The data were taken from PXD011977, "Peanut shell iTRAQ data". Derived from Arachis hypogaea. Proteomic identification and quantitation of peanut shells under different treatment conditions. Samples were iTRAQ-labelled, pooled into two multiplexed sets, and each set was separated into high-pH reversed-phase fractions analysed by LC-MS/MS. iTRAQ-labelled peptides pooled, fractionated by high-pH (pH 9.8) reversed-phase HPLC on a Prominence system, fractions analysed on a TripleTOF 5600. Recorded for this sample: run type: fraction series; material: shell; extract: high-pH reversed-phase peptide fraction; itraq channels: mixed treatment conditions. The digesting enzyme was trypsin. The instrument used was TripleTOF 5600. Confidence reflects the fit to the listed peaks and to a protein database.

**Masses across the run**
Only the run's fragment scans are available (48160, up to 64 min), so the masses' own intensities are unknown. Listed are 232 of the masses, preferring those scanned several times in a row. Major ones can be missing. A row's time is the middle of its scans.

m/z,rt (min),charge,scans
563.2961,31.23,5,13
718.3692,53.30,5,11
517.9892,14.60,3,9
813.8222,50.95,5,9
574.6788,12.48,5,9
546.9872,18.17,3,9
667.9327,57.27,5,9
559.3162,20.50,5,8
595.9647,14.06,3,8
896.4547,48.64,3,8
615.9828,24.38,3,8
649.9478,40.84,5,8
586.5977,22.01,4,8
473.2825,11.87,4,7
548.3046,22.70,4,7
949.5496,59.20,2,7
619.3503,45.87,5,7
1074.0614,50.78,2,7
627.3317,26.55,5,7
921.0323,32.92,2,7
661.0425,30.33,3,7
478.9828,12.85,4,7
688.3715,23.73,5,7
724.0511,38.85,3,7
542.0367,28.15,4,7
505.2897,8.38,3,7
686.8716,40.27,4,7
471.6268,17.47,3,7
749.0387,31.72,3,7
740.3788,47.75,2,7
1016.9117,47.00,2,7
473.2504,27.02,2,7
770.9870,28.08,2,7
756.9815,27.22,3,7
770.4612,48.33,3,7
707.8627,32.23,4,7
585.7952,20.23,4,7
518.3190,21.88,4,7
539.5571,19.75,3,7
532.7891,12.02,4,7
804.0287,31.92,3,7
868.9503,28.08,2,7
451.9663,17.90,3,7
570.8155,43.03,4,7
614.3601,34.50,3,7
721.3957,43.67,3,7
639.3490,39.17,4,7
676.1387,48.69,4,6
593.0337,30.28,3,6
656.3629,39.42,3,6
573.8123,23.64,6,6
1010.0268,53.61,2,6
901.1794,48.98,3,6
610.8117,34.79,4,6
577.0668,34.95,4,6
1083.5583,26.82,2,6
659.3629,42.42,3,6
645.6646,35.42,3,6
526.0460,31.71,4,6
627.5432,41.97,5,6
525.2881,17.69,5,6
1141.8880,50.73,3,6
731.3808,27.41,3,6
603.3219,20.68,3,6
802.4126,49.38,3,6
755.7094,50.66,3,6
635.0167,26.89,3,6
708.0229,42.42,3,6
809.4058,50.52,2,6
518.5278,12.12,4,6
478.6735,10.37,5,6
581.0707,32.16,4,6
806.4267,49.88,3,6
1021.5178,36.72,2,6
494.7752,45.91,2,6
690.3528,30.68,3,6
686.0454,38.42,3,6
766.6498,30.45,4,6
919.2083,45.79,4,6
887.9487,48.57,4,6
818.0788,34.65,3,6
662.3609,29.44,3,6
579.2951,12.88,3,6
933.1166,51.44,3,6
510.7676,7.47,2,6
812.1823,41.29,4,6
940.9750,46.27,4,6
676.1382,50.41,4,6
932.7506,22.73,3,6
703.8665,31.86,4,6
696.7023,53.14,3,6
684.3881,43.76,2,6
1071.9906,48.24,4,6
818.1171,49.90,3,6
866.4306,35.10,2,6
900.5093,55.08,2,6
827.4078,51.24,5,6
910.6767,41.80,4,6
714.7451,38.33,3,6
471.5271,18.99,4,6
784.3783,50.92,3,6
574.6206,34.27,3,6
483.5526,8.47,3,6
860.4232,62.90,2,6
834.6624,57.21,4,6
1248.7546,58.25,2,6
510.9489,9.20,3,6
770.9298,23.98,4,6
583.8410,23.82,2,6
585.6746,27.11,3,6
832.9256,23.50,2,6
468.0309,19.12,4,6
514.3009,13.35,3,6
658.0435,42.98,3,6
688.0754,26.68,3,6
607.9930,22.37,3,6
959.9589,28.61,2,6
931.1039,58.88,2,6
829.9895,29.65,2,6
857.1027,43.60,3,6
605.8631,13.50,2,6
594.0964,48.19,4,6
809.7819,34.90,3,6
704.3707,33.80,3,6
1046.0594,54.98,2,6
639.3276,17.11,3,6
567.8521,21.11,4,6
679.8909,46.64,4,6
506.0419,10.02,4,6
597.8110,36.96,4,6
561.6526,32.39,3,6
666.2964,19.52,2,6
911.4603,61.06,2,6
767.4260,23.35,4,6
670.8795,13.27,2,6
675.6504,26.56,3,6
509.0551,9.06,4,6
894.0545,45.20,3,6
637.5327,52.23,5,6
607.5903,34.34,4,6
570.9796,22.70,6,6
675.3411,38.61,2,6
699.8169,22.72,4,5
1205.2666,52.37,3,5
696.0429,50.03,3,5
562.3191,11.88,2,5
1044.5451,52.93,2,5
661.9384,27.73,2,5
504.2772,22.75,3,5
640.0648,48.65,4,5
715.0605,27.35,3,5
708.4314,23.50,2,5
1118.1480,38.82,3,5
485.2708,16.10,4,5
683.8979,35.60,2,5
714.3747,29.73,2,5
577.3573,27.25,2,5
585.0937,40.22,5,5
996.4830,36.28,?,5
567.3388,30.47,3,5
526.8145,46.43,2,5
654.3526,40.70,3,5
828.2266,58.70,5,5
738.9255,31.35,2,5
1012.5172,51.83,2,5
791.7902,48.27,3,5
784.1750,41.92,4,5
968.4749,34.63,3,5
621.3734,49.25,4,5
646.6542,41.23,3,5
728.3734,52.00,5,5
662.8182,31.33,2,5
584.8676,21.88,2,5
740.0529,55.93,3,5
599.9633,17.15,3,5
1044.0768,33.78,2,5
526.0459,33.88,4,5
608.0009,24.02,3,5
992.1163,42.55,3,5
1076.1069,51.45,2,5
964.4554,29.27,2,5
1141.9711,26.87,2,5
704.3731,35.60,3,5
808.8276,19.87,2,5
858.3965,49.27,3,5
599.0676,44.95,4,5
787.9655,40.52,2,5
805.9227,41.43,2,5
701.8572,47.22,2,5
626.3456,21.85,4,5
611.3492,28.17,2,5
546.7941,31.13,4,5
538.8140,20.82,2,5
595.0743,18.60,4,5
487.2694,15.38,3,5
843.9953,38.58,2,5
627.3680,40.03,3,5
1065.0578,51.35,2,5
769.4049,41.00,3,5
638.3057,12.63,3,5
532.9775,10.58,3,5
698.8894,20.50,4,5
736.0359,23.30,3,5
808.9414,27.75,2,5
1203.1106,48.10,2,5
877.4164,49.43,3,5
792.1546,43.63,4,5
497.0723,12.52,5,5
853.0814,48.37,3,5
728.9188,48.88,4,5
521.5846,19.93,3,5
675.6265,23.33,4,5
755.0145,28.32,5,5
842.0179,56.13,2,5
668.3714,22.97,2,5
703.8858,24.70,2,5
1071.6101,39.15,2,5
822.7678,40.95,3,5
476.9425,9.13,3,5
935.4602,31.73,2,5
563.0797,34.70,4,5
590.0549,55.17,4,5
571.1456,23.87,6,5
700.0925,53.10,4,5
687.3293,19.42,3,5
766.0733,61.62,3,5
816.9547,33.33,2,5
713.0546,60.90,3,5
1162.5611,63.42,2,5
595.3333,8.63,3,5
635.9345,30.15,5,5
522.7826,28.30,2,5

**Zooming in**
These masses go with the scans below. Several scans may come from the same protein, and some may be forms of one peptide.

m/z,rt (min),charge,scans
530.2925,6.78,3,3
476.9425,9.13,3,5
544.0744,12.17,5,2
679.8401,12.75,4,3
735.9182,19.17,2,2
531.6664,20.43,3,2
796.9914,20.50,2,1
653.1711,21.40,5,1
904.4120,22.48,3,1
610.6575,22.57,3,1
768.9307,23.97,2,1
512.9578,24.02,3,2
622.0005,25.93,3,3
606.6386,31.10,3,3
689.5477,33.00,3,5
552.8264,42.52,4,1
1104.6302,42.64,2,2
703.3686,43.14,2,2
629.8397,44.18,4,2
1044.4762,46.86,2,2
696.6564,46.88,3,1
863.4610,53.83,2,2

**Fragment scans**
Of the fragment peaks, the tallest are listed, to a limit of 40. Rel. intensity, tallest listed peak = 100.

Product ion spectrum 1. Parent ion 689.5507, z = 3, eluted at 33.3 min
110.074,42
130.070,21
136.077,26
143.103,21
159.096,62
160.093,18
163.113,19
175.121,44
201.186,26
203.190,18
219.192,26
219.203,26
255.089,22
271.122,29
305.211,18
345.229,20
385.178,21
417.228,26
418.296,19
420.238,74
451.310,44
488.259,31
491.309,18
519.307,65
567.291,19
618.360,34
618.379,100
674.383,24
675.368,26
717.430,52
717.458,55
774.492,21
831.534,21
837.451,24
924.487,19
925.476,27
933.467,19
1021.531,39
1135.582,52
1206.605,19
Proposed sequence: none found

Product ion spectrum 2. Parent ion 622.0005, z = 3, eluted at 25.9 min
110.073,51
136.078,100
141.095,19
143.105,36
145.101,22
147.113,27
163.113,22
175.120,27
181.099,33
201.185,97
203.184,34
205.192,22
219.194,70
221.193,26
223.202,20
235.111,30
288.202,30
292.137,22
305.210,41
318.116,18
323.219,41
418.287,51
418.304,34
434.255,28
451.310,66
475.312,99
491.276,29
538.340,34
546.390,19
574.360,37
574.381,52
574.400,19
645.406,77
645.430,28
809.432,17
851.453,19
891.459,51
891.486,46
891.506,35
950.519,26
Proposed sequence: [iTRAQ8plex]-IGVAMDFSNSSK[iTRAQ8plex] (confident, 99%)
Labelled peaks: intact tag at 305.210, b1 at 418.304, y1 at 451.310, b2 at 475.312, y2 at 538.340, a3 at 546.390, b3 at 574.381, b4 at 645.430, y5-NH3 at 809.432, b6 at 891.486

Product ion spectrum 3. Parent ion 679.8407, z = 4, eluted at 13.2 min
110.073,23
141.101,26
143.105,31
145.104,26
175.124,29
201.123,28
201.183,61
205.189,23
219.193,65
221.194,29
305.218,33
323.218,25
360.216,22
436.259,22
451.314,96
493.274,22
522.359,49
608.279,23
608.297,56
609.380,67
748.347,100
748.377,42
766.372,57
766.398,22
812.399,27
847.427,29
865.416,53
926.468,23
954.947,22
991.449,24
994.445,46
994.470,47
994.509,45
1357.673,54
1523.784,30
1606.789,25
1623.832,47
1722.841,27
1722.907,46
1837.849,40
Proposed sequence: [iTRAQ8plex]-MGDASVEVTEENRDAAQSAK[iTRAQ8plex] (confident, 99%)
Labelled peaks: int(VT) at 201.123, y4-H2O 2+ at 360.216, b1 at 436.259, y1 at 451.314, b2 at 493.274, y2 at 522.359, b3 at 608.297, y3 at 609.380, b5-H2O at 748.347, b5 at 766.372, b6-H2O at 847.427, y14 2+ at 926.468, b15 2+ at 954.947, b7 at 994.470, y12-NH3 at 1606.789, y12 at 1623.832, b13 at 1722.841, y13 at 1722.907, b14 at 1837.849

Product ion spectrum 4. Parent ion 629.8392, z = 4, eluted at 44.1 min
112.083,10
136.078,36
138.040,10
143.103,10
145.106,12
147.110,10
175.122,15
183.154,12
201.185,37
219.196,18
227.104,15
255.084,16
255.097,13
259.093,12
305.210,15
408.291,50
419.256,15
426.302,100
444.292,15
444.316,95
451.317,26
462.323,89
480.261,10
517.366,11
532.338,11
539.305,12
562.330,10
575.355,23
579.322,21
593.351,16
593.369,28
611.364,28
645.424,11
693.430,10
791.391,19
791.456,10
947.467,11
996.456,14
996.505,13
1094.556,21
Proposed sequence: [iTRAQ8plex]-SFHDVGFPEYVLQEIK[iTRAQ8plex] (probable, 90%)
Labelled peaks: imm. Y at 136.078, y1 at 451.317, b2 at 539.305, b4 at 791.391, b7 at 1094.556

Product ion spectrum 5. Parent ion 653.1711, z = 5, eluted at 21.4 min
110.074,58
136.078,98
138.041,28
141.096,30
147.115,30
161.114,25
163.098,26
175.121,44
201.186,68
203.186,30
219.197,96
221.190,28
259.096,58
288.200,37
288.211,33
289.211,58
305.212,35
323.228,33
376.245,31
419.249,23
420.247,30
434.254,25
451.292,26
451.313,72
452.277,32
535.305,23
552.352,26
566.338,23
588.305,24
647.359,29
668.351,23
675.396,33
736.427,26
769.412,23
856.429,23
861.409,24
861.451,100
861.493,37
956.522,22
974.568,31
Proposed sequence: unidentified

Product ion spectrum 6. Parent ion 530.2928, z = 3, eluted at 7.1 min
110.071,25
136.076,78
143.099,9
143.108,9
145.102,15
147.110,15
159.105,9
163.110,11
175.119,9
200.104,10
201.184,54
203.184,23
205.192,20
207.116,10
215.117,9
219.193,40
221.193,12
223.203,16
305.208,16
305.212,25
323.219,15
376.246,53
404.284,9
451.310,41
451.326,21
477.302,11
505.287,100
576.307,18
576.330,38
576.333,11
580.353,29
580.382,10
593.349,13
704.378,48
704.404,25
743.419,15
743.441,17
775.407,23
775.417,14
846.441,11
Proposed sequence: [iTRAQ8plex]-AEAQAAYEK[iTRAQ8plex] (confident, 99%)
Labelled peaks: imm. Y at 136.076, intact tag at 305.208, b1 at 376.246, y1 at 451.310, a2 at 477.302, b2 at 505.287, b3 at 576.330, y2 at 580.353, b4 at 704.378, y3 at 743.419, b5 at 775.417, b6 at 846.441

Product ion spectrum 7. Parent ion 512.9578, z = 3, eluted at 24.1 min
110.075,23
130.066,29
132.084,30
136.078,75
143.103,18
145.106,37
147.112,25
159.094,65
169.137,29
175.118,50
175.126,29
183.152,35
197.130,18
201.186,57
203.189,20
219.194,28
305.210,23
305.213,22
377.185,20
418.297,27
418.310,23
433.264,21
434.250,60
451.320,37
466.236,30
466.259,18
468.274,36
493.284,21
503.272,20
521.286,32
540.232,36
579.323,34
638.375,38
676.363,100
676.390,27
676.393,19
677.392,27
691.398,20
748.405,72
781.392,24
Proposed sequence: [iTRAQ8plex]-ESLGGLPLYQR (confident, 99%)
Labelled peaks: imm. Y at 136.078, y1 at 175.118, intact tag at 305.210, b1 at 434.250, y3 at 466.236, a2 at 493.284, b2-H2O at 503.272, b2 at 521.286, y4 at 579.323, y5 at 676.390, b4 at 691.398, b5 at 748.405

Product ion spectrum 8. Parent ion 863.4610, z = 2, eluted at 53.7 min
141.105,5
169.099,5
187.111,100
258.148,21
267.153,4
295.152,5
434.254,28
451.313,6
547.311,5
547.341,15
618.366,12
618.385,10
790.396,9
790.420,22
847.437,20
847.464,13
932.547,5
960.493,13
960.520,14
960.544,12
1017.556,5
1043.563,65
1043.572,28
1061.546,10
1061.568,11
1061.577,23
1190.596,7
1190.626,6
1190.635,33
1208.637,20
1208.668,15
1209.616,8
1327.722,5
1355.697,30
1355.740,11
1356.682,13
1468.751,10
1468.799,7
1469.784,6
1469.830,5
Proposed sequence: [iTRAQ8plex]-EIAGDGLTFFIAPA (confident, 99%)
Labelled peaks: y2 at 187.111, y3 at 258.148, b1 at 434.254, b2 at 547.341, b3 at 618.385, b5 at 790.420, b6 at 847.437, b7 at 960.520, b8-H2O at 1043.563, b8 at 1061.577, b9-H2O at 1190.635, b9 at 1208.637, a10 at 1327.722, b10 at 1355.697, b11 at 1468.799

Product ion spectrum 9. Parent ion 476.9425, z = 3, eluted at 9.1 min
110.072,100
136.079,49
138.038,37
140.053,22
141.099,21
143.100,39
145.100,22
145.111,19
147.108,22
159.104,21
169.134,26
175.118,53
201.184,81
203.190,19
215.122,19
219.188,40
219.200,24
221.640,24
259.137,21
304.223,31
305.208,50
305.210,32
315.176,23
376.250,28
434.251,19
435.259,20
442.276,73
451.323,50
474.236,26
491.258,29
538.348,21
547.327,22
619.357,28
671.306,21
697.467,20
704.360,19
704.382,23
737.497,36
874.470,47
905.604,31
Proposed sequence: [iTRAQ8plex]-HIGINVNTTR (confident, 99%)
Labelled peaks: imm. H at 110.072, y1 at 175.118, b1 2+ at 221.640, y2-NH3 at 259.137, intact tag at 305.210, b1 at 442.276, y4-NH3 at 474.236, y4 at 491.258, b9-NH3 2+ at 619.357, y6 at 704.360, y8 at 874.470

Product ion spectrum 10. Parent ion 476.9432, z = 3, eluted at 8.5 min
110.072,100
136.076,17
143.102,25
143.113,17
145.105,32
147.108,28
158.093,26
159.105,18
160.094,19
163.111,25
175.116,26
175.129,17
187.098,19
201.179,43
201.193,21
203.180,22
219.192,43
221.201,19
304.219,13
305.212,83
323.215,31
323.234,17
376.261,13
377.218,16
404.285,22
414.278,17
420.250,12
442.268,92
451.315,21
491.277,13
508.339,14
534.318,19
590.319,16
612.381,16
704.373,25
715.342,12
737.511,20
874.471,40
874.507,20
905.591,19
The same precursor as scan 9. Shared peaks include scan 9's b1, y1, y6 and y8.
Proposed sequence: [iTRAQ8plex]-HIGINVNTTR (confident, 99%)
Labelled peaks: imm. H at 110.072, y1-NH3 at 158.093, y1 at 175.116, intact tag at 305.212, y3 at 377.218, a1 at 414.278, b5 2+ at 420.250, b1 at 442.268, y5 at 590.319, b3 at 612.381, y6 at 704.373, y8 at 874.471

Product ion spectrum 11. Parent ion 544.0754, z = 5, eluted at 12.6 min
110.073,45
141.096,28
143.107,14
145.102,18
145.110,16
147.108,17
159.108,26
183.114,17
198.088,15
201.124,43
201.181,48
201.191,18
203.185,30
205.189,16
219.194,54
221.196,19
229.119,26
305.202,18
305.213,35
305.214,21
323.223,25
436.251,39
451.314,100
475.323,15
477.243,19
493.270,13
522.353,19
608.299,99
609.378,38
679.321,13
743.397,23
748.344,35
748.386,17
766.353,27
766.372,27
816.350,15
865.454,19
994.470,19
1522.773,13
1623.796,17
The same neutral mass as scan 3, at another charge. The peaks in common include that scan's b1, b2, b3, b5, b7, y1, y2 and y3.
Proposed sequence: [iTRAQ8plex]-MGDASVEVTEENRDAAQSAK[iTRAQ8plex] (confident, 99%)
Labelled peaks: y3 2+ at 305.202, intact tag at 305.213, b1 at 436.251, y1 at 451.314, b2 at 493.270, y2 at 522.353, b3 at 608.299, y3 at 609.378, b5 at 766.372, b6 at 865.454, b7 at 994.470, y11 at 1522.773, y12 at 1623.796

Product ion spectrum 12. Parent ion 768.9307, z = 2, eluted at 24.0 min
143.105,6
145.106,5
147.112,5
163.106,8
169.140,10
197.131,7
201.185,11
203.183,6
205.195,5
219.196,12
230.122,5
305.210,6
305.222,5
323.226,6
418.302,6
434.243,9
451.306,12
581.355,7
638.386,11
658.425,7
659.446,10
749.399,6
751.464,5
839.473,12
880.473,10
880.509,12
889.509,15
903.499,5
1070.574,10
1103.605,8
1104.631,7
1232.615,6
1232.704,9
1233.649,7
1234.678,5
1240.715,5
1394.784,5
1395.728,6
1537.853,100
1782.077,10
Proposed sequence: [iTRAQ8plex]-ESLGGLPLYQR (probable, 90%)
Labelled peaks: intact tag at 305.210, y8 at 903.499, y10 at 1103.605, b9 at 1234.678
Likely also present: [iTRAQ8plex]-LYGIEPVESPVLSGGK[iTRAQ8plex]PGPHK[iTRAQ8plex] (4+, m/z 769.19): b3 at 638.386, b4 at 751.464, b5 at 880.509, y12 at 1782.077

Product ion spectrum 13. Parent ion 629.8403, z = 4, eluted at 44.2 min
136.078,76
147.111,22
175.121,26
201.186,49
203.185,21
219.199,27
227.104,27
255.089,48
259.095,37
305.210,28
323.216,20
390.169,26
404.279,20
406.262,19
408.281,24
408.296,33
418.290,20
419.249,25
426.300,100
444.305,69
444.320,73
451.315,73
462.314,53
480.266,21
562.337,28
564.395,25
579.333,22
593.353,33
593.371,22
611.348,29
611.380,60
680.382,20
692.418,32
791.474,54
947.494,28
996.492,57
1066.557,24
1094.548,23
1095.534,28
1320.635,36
Proposed sequence: [iTRAQ8plex]-SFHDVGFPEYVLQEIK[iTRAQ8plex] (probable, 90%)
Labelled peaks: imm. Y at 136.078, intact tag at 305.210, y1 at 451.315, y2 at 564.395, b6 at 947.494, a7 at 1066.557, b7 at 1094.548, b9 at 1320.635

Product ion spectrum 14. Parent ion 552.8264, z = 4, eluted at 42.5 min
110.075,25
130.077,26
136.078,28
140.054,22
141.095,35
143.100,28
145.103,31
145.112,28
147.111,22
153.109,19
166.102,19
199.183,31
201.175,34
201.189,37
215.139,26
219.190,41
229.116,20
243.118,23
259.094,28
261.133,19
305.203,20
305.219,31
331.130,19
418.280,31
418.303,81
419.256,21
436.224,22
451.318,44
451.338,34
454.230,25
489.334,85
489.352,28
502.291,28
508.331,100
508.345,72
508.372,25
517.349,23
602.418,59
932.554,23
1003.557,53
Proposed sequence: [iTRAQ8plex]-IALTDNAIIEQTLGK[iTRAQ8plex] (probable, 90%)
Labelled peaks: b1 at 418.303, y1 at 451.318, b2 at 489.334, y2 at 508.345, b3 at 602.418, b7 at 1003.557

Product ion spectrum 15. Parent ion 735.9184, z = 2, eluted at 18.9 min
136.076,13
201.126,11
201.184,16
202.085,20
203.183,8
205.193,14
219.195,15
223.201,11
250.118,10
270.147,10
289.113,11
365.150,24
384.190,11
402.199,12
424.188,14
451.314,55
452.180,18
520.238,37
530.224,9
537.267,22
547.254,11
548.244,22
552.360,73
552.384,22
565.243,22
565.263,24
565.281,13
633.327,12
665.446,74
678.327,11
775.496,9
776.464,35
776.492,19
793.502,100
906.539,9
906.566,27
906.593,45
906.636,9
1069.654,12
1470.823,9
Proposed sequence: LSSNYIQLTK[iTRAQ8plex] (confident, 99%)
Labelled peaks: imm. Y at 136.076, b2 at 201.126, b3-H2O at 270.147, int(SSN) at 289.113, b4-H2O at 384.190, b4 at 402.199, y1 at 451.314, int(SSNY) at 452.180, a5 at 537.267, b5-H2O at 547.254, b5-NH3 at 548.244, y2 at 552.360, b5 at 565.263, y3 at 665.446, y4-H2O at 775.496, y4-NH3 at 776.492, y4 at 793.502, y5 at 906.593, y6 at 1069.654

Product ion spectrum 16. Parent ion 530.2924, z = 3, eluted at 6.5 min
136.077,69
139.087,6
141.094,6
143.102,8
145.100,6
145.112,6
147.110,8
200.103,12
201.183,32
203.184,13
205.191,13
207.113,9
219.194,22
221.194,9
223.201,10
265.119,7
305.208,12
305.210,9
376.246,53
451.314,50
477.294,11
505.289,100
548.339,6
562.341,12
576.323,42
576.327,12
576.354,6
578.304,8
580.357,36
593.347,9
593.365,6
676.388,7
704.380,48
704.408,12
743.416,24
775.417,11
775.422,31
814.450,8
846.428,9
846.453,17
Same precursor as scan 6. Shared peaks include that scan's b2, b3, b4, b5, b6, y1, y2 and y3.
Proposed sequence: [iTRAQ8plex]-AEAQAAYEK[iTRAQ8plex] (confident, 99%)
Labelled peaks: imm. Y at 136.077, int(AQ) at 200.103, intact tag at 305.210, b1 at 376.246, y1 at 451.314, a2 at 477.294, b2 at 505.289, y2-H2O at 562.341, b3 at 576.327, y2 at 580.357, a4 at 676.388, b4 at 704.380, y3 at 743.416, b5 at 775.422, y4 at 814.450, b6 at 846.453

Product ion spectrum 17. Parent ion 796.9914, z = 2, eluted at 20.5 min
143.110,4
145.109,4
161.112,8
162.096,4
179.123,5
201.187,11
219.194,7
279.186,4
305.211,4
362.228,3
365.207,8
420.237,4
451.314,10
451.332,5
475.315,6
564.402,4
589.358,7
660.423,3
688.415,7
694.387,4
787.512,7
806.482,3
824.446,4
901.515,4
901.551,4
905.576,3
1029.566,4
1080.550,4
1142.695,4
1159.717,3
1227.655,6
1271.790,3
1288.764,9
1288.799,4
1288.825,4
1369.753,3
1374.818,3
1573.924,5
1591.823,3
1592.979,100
Proposed sequence: [iTRAQ8plex]-GLNVVNQIK[iTRAQ8plex] (confident, 98%)
Labelled peaks: intact tag at 305.211, b1 at 362.228, y1 at 451.314, b2 at 475.315, y2 at 564.402, b3 at 589.358, b5 at 787.512, b6 at 901.551, y5 at 905.576, b8 at 1142.695

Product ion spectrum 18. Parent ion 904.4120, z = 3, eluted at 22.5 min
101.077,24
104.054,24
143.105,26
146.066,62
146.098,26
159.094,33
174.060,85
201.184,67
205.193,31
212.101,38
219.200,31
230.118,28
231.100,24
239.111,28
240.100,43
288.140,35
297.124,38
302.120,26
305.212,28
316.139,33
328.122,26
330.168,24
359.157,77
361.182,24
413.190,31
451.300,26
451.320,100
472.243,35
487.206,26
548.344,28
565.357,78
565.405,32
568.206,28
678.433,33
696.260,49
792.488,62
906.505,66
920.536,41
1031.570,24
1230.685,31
Proposed sequence: [Acetyl]-MQQGGGSDTEVTWEDQQNINK[iTRAQ8plex] (probable, 90%)
Labelled peaks: imm. M at 104.054, a1 at 146.066, imm. W at 159.094, b1 at 174.060, b2 at 302.120, intact tag at 305.212, int(TEV) at 330.168, y1 at 451.320, b4 at 487.206, y2-NH3 at 548.344, y2 at 565.357, y3 at 678.433, y4 at 792.488, y5 at 920.536, y6-NH3 at 1031.570

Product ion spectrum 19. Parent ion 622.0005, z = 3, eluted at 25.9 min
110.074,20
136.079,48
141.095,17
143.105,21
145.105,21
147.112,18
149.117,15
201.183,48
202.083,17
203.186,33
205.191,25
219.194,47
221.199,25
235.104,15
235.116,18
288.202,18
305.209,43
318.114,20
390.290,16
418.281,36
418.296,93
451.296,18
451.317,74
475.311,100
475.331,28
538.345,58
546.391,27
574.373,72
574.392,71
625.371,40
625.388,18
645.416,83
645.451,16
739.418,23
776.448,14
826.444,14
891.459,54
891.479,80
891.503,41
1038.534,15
The same precursor as scan 2 and at about the same time. Recurring here: that scan's b1, b2, b3, b4, b6, y1 and y2.
Proposed sequence: [iTRAQ8plex]-IGVAMDFSNSSK[iTRAQ8plex] (confident, 99%)
Labelled peaks: int(FS) at 235.104, intact tag at 305.209, b1 at 418.296, y1 at 451.317, b2 at 475.311, y2 at 538.345, a3 at 546.391, b3 at 574.392, y3 at 625.388, b4 at 645.416, y4 at 739.418, b5 at 776.448, y5 at 826.444, b6 at 891.503, b7 at 1038.534

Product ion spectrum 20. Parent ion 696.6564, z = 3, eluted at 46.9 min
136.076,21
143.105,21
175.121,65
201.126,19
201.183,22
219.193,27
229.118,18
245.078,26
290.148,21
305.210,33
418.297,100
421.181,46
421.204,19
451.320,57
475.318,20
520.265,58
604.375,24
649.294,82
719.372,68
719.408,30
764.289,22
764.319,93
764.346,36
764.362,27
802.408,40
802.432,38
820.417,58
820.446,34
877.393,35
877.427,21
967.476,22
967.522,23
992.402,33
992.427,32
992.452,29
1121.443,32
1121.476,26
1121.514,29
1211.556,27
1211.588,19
Proposed sequence: [iTRAQ8plex]-IGEDTFEDLDEVMDR (confident, 99%)
Labelled peaks: y1 at 175.121, int(DL) at 229.118, int(ED) at 245.078, y2 at 290.148, intact tag at 305.210, b1 at 418.297, y3 at 421.181, b2 at 475.318, y4 at 520.265, y5 at 649.294, y6 at 764.319, b5-H2O at 802.432, b5 at 820.446, y7 at 877.393, b6 at 967.522, y8 at 992.427, y9 at 1121.476, b8 at 1211.588

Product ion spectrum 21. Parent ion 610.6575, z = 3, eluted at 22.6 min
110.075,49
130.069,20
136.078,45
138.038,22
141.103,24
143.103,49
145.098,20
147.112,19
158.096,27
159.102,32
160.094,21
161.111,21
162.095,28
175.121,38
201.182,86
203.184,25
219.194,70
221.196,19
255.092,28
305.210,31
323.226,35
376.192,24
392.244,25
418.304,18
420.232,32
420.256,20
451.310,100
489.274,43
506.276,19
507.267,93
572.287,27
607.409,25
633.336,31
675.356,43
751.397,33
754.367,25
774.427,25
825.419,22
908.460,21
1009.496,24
Proposed sequence: [iTRAQ8plex]-SDPFEEVN[Deamidated]GVK[iTRAQ8plex] (probable, 85%); [iTRAQ8plex]-SDPFEEVNGVK[iTRAQ8plex] selected as M+1 (unlikely, 5%)
Labelled peaks, taking the likeliest candidate: intact tag at 305.210, b1 at 392.244, y1 at 451.310, b2 at 507.267, y3 at 607.409, b4 at 751.397, b6 at 1009.496

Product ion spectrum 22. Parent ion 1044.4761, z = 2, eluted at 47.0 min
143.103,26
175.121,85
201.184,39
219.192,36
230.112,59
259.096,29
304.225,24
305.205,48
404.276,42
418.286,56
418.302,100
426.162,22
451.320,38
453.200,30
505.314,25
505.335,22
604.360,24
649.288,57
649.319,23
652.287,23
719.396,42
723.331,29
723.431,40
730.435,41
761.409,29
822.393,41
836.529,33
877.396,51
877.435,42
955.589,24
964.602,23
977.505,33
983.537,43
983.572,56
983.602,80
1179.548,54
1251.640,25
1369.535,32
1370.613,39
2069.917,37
Same neutral mass as scan 20, in a different charge state and at about the same time. The peaks in common include scan 20's b1, y1, y5 and y7.
Proposed sequence: [iTRAQ8plex]-IGEDTFEDLDEVMDR (probable, 90%)
Labelled peaks: y1 at 175.121, b1 at 418.302, b3 at 604.360, y5 at 649.288, b4 at 719.396, y7 at 877.396

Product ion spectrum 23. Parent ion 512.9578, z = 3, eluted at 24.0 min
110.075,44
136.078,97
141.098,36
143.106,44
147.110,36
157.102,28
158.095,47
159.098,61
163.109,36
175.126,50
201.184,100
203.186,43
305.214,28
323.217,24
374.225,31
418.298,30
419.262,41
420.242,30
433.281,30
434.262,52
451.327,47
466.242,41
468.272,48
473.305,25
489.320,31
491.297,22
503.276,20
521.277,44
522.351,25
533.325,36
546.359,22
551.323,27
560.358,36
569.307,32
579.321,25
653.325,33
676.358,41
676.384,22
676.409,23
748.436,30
Same precursor as scan 7 and at about the same time. Shared peaks include scan 7's b2, y3, y4 and y5.
Proposed sequence: [iTRAQ8plex]-ESLGGLPLYQR (confident, 98%)
Labelled peaks: imm. Y at 136.078, y1-NH3 at 158.095, intact tag at 305.214, b1 at 434.262, y3 at 466.242, b2-H2O at 503.276, b2 at 521.277, y4 at 579.321, y5 at 676.384

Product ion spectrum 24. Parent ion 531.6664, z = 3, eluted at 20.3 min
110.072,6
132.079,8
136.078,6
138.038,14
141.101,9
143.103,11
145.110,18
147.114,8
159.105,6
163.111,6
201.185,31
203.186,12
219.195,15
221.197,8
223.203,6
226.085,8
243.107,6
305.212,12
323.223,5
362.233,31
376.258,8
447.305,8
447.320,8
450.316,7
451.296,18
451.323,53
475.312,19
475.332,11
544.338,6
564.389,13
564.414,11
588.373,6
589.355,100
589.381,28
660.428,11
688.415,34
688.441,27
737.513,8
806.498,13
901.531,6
The same neutral mass as scan 17, at another charge and at about the same time. The peaks in common include scan 17's b1, b2, b3, b6, y1 and y2.
Proposed sequence: [iTRAQ8plex]-GLNVVNQIK[iTRAQ8plex] (confident, 99%)
Labelled peaks: int(NQ) at 243.107, intact tag at 305.212, b1 at 362.233, a2 at 447.320, y1 at 451.323, b2 at 475.312, y2 at 564.389, b3 at 589.355, a4 at 660.428, b4 at 688.415, y4 at 806.498, b6 at 901.531

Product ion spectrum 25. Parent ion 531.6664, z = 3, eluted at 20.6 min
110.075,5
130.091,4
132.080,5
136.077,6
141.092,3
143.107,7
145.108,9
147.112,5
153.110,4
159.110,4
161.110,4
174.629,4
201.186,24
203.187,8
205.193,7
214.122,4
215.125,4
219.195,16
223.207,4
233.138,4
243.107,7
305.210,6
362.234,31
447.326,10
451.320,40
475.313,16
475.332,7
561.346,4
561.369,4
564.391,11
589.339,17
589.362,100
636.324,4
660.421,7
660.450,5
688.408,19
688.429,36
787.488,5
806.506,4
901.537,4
Same precursor as scan 24 and at about the same time. Shared peaks include scan 24's b1, b2, b3, b4, b6, y1, y2 and y4.
Proposed sequence: [iTRAQ8plex]-GLNVVNQIK[iTRAQ8plex] (confident, 99%)
Labelled peaks: int(NQ) at 243.107, b1 at 362.234, a2 at 447.326, y1 at 451.320, b2 at 475.313, a3 at 561.369, y2 at 564.391, b3 at 589.362, b4 at 688.429, b5 at 787.488, y4 at 806.506, b6 at 901.537

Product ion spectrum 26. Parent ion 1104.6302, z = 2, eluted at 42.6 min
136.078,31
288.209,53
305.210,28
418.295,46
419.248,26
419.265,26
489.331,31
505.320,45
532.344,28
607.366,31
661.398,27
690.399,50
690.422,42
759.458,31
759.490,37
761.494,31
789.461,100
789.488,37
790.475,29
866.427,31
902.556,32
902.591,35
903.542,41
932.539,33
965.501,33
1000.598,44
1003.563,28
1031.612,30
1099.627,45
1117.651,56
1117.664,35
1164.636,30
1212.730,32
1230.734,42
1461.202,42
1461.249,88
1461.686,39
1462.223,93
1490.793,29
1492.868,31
The same neutral mass as scan 14, in a different charge state and at about the same time. The peaks in common include scan 14's b1, b2 and b7.
Proposed sequence: [iTRAQ8plex]-IALTDNAIIEQTLGK[iTRAQ8plex] (possible, 55%); [iTRAQ8plex]-IHM[Oxidation]LTSSRVIISAFRR selected as M+1 (unlikely, 5%)
Labelled peaks, taking the likeliest candidate: intact tag at 305.210, b1 at 418.295, b2 at 489.331, b6 at 932.539, b7 at 1003.563, b8-NH3 at 1099.627, b9-NH3 at 1212.730

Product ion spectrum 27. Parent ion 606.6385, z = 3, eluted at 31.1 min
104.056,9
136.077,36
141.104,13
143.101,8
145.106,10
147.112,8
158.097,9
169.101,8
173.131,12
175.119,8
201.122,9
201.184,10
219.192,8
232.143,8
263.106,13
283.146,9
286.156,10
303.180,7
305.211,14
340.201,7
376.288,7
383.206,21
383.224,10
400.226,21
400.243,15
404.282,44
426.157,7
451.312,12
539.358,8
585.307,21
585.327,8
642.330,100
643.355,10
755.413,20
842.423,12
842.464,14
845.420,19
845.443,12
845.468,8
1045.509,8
Proposed sequence: [iTRAQ8plex]-VYFDM[Oxidation]SIGGQPAGR (confident, 99%)
Labelled peaks: imm. Y at 136.077, int(SI-CO) at 173.131, y1 at 175.119, int(SI) at 201.122, y2 at 232.143, y3-NH3 at 286.156, y3 at 303.180, intact tag at 305.211, a1 at 376.288, y4-NH3 at 383.206, y4 at 400.226, b1 at 404.282, a2 at 539.358, y6 at 585.307, y7 at 642.330, y8 at 755.413, y9 at 842.464, b6-H2O at 1045.509

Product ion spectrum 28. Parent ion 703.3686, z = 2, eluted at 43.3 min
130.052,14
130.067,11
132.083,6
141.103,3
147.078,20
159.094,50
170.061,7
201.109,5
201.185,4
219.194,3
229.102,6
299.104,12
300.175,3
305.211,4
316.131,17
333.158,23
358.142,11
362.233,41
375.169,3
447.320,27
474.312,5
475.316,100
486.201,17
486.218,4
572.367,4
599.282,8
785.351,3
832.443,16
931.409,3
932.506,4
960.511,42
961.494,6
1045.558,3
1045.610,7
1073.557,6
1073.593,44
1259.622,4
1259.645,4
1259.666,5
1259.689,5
Proposed sequence: [iTRAQ8plex]-GIPMEQLWQ (confident, 99%)
Labelled peaks: y1-NH3 at 130.052, y1 at 147.078, imm. W at 159.094, int(PM) at 229.102, intact tag at 305.211, y2-NH3 at 316.131, y2 at 333.158, int(PME) at 358.142, b1 at 362.233, a2 at 447.320, b2 at 475.316, int(PMEQ) at 486.201, b3 at 572.367, int(PMEQL) at 599.282, b5 at 832.443, b6 at 960.511, b7 at 1073.593, b8 at 1259.666

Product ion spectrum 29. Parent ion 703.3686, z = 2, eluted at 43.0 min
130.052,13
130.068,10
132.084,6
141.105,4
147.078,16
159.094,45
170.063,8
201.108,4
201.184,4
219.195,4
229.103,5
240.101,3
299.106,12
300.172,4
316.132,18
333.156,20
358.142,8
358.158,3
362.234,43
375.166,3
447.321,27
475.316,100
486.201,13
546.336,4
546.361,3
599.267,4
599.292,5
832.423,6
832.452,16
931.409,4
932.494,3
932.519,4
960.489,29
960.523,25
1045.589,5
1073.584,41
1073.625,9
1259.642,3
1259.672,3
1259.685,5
The same precursor as scan 28 and at about the same time. Recurring here: that scan's b1, b2, b5, b6, b7, b8, y1 and y2.
Proposed sequence: [iTRAQ8plex]-GIPMEQLWQ (confident, 99%)
Labelled peaks: y1-NH3 at 130.052, y1 at 147.078, imm. W at 159.094, int(LW) at 300.172, y2-NH3 at 316.132, y2 at 333.156, int(PME) at 358.142, b1 at 362.234, a2 at 447.321, b2 at 475.316, int(PMEQ) at 486.201, b5 at 832.452, a6 at 932.519, b6 at 960.523, b7 at 1073.584, b8 at 1259.672

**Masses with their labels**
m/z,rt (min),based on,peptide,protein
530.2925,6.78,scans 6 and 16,[iTRAQ8plex]-AEAQAAYEK[iTRAQ8plex],STI1 domain-containing protein (A0A445ERB3)
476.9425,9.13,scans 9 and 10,[iTRAQ8plex]-HIGINVNTTR,Agglutinin (A0A444XSM6)
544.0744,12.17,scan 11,[iTRAQ8plex]-MGDASVEVTEENRDAAQSAK[iTRAQ8plex],STI1 domain-containing protein (A0A445ERB3)
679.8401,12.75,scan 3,[iTRAQ8plex]-MGDASVEVTEENRDAAQSAK[iTRAQ8plex],STI1 domain-containing protein (A0A445ERB3)
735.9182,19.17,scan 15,LSSNYIQLTK[iTRAQ8plex],Agglutinin (A0A444XSM6)
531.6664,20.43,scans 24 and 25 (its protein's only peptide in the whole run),[iTRAQ8plex]-GLNVVNQIK[iTRAQ8plex],peroxidase (A0A444ZDP0) (rests on one peptide)
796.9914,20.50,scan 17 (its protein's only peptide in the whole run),[iTRAQ8plex]-GLNVVNQIK[iTRAQ8plex],peroxidase (A0A444ZDP0) (rests on one peptide)
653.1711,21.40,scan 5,unknown,-
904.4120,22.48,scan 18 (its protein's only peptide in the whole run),[Acetyl]-MQQGGGSDTEVTWEDQQNINK[iTRAQ8plex],Prefoldin subunit 4 (A0A445AFX8) (rests on one peptide)
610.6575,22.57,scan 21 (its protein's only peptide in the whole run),[iTRAQ8plex]-SDPFEEVN[Deamidated]GVK[iTRAQ8plex],Phospho-2-dehydro-3-deoxyheptonate aldolase (A0A444X0M0) (rests on one peptide)
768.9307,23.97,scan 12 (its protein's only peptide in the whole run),[iTRAQ8plex]-ESLGGLPLYQR,Cytochrome b-c1 complex subunit 7 (A0A445CVZ9) (rests on one peptide)
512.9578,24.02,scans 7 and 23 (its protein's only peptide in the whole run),[iTRAQ8plex]-ESLGGLPLYQR,Cytochrome b-c1 complex subunit 7 (A0A445CVZ9) (rests on one peptide)
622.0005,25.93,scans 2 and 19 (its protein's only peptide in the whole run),[iTRAQ8plex]-IGVAMDFSNSSK[iTRAQ8plex],UspA domain-containing protein (A0A445AJS0) (rests on one peptide)
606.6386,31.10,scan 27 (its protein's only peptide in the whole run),[iTRAQ8plex]-VYFDM[Oxidation]SIGGQPAGR,Peptidyl-prolyl cis-trans isomerase (A0A0A6ZDN9) (rests on one peptide)
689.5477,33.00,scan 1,unknown,-
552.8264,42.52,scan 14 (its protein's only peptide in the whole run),[iTRAQ8plex]-IALTDNAIIEQTLGK[iTRAQ8plex],60S ribosomal protein (A0A444YWM5) (rests on one peptide)
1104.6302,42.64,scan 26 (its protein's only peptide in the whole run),[iTRAQ8plex]-IALTDNAIIEQTLGK[iTRAQ8plex] (uncertain),"60S ribosomal protein (A0A444YWM5), if the peptide is right (rests on one peptide)"
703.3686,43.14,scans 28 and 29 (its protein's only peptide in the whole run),[iTRAQ8plex]-GIPMEQLWQ,Small ribosomal subunit protein uS5c (A0A444WYM2) (rests on one peptide)
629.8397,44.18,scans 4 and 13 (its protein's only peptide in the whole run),[iTRAQ8plex]-SFHDVGFPEYVLQEIK[iTRAQ8plex],RNA helicase (A0A445BUS5) (rests on one peptide)
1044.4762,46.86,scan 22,[iTRAQ8plex]-IGEDTFEDLDEVMDR,Transcription elongation factor spt6 (A0A444YQ51)
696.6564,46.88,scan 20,[iTRAQ8plex]-IGEDTFEDLDEVMDR,Transcription elongation factor spt6 (A0A444YQ51)
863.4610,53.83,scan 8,[iTRAQ8plex]-EIAGDGLTFFIAPA,Agglutinin (A0A444XSM6)

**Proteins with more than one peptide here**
- Scans 3, 6, 11 and 16: 2 peptides of STI1 domain-containing protein (Ahy_A01g002628, A0A445ERB3). These scans cover residues 103-122 and 263-271 of its 389 residues.
- Scans 8, 9, 10 and 15: 3 peptides of Agglutinin (Ahy_B09g099017, A0A444XSM6). These scans cover residues 53-62, 113-126 and 182-191 of its 302 residues.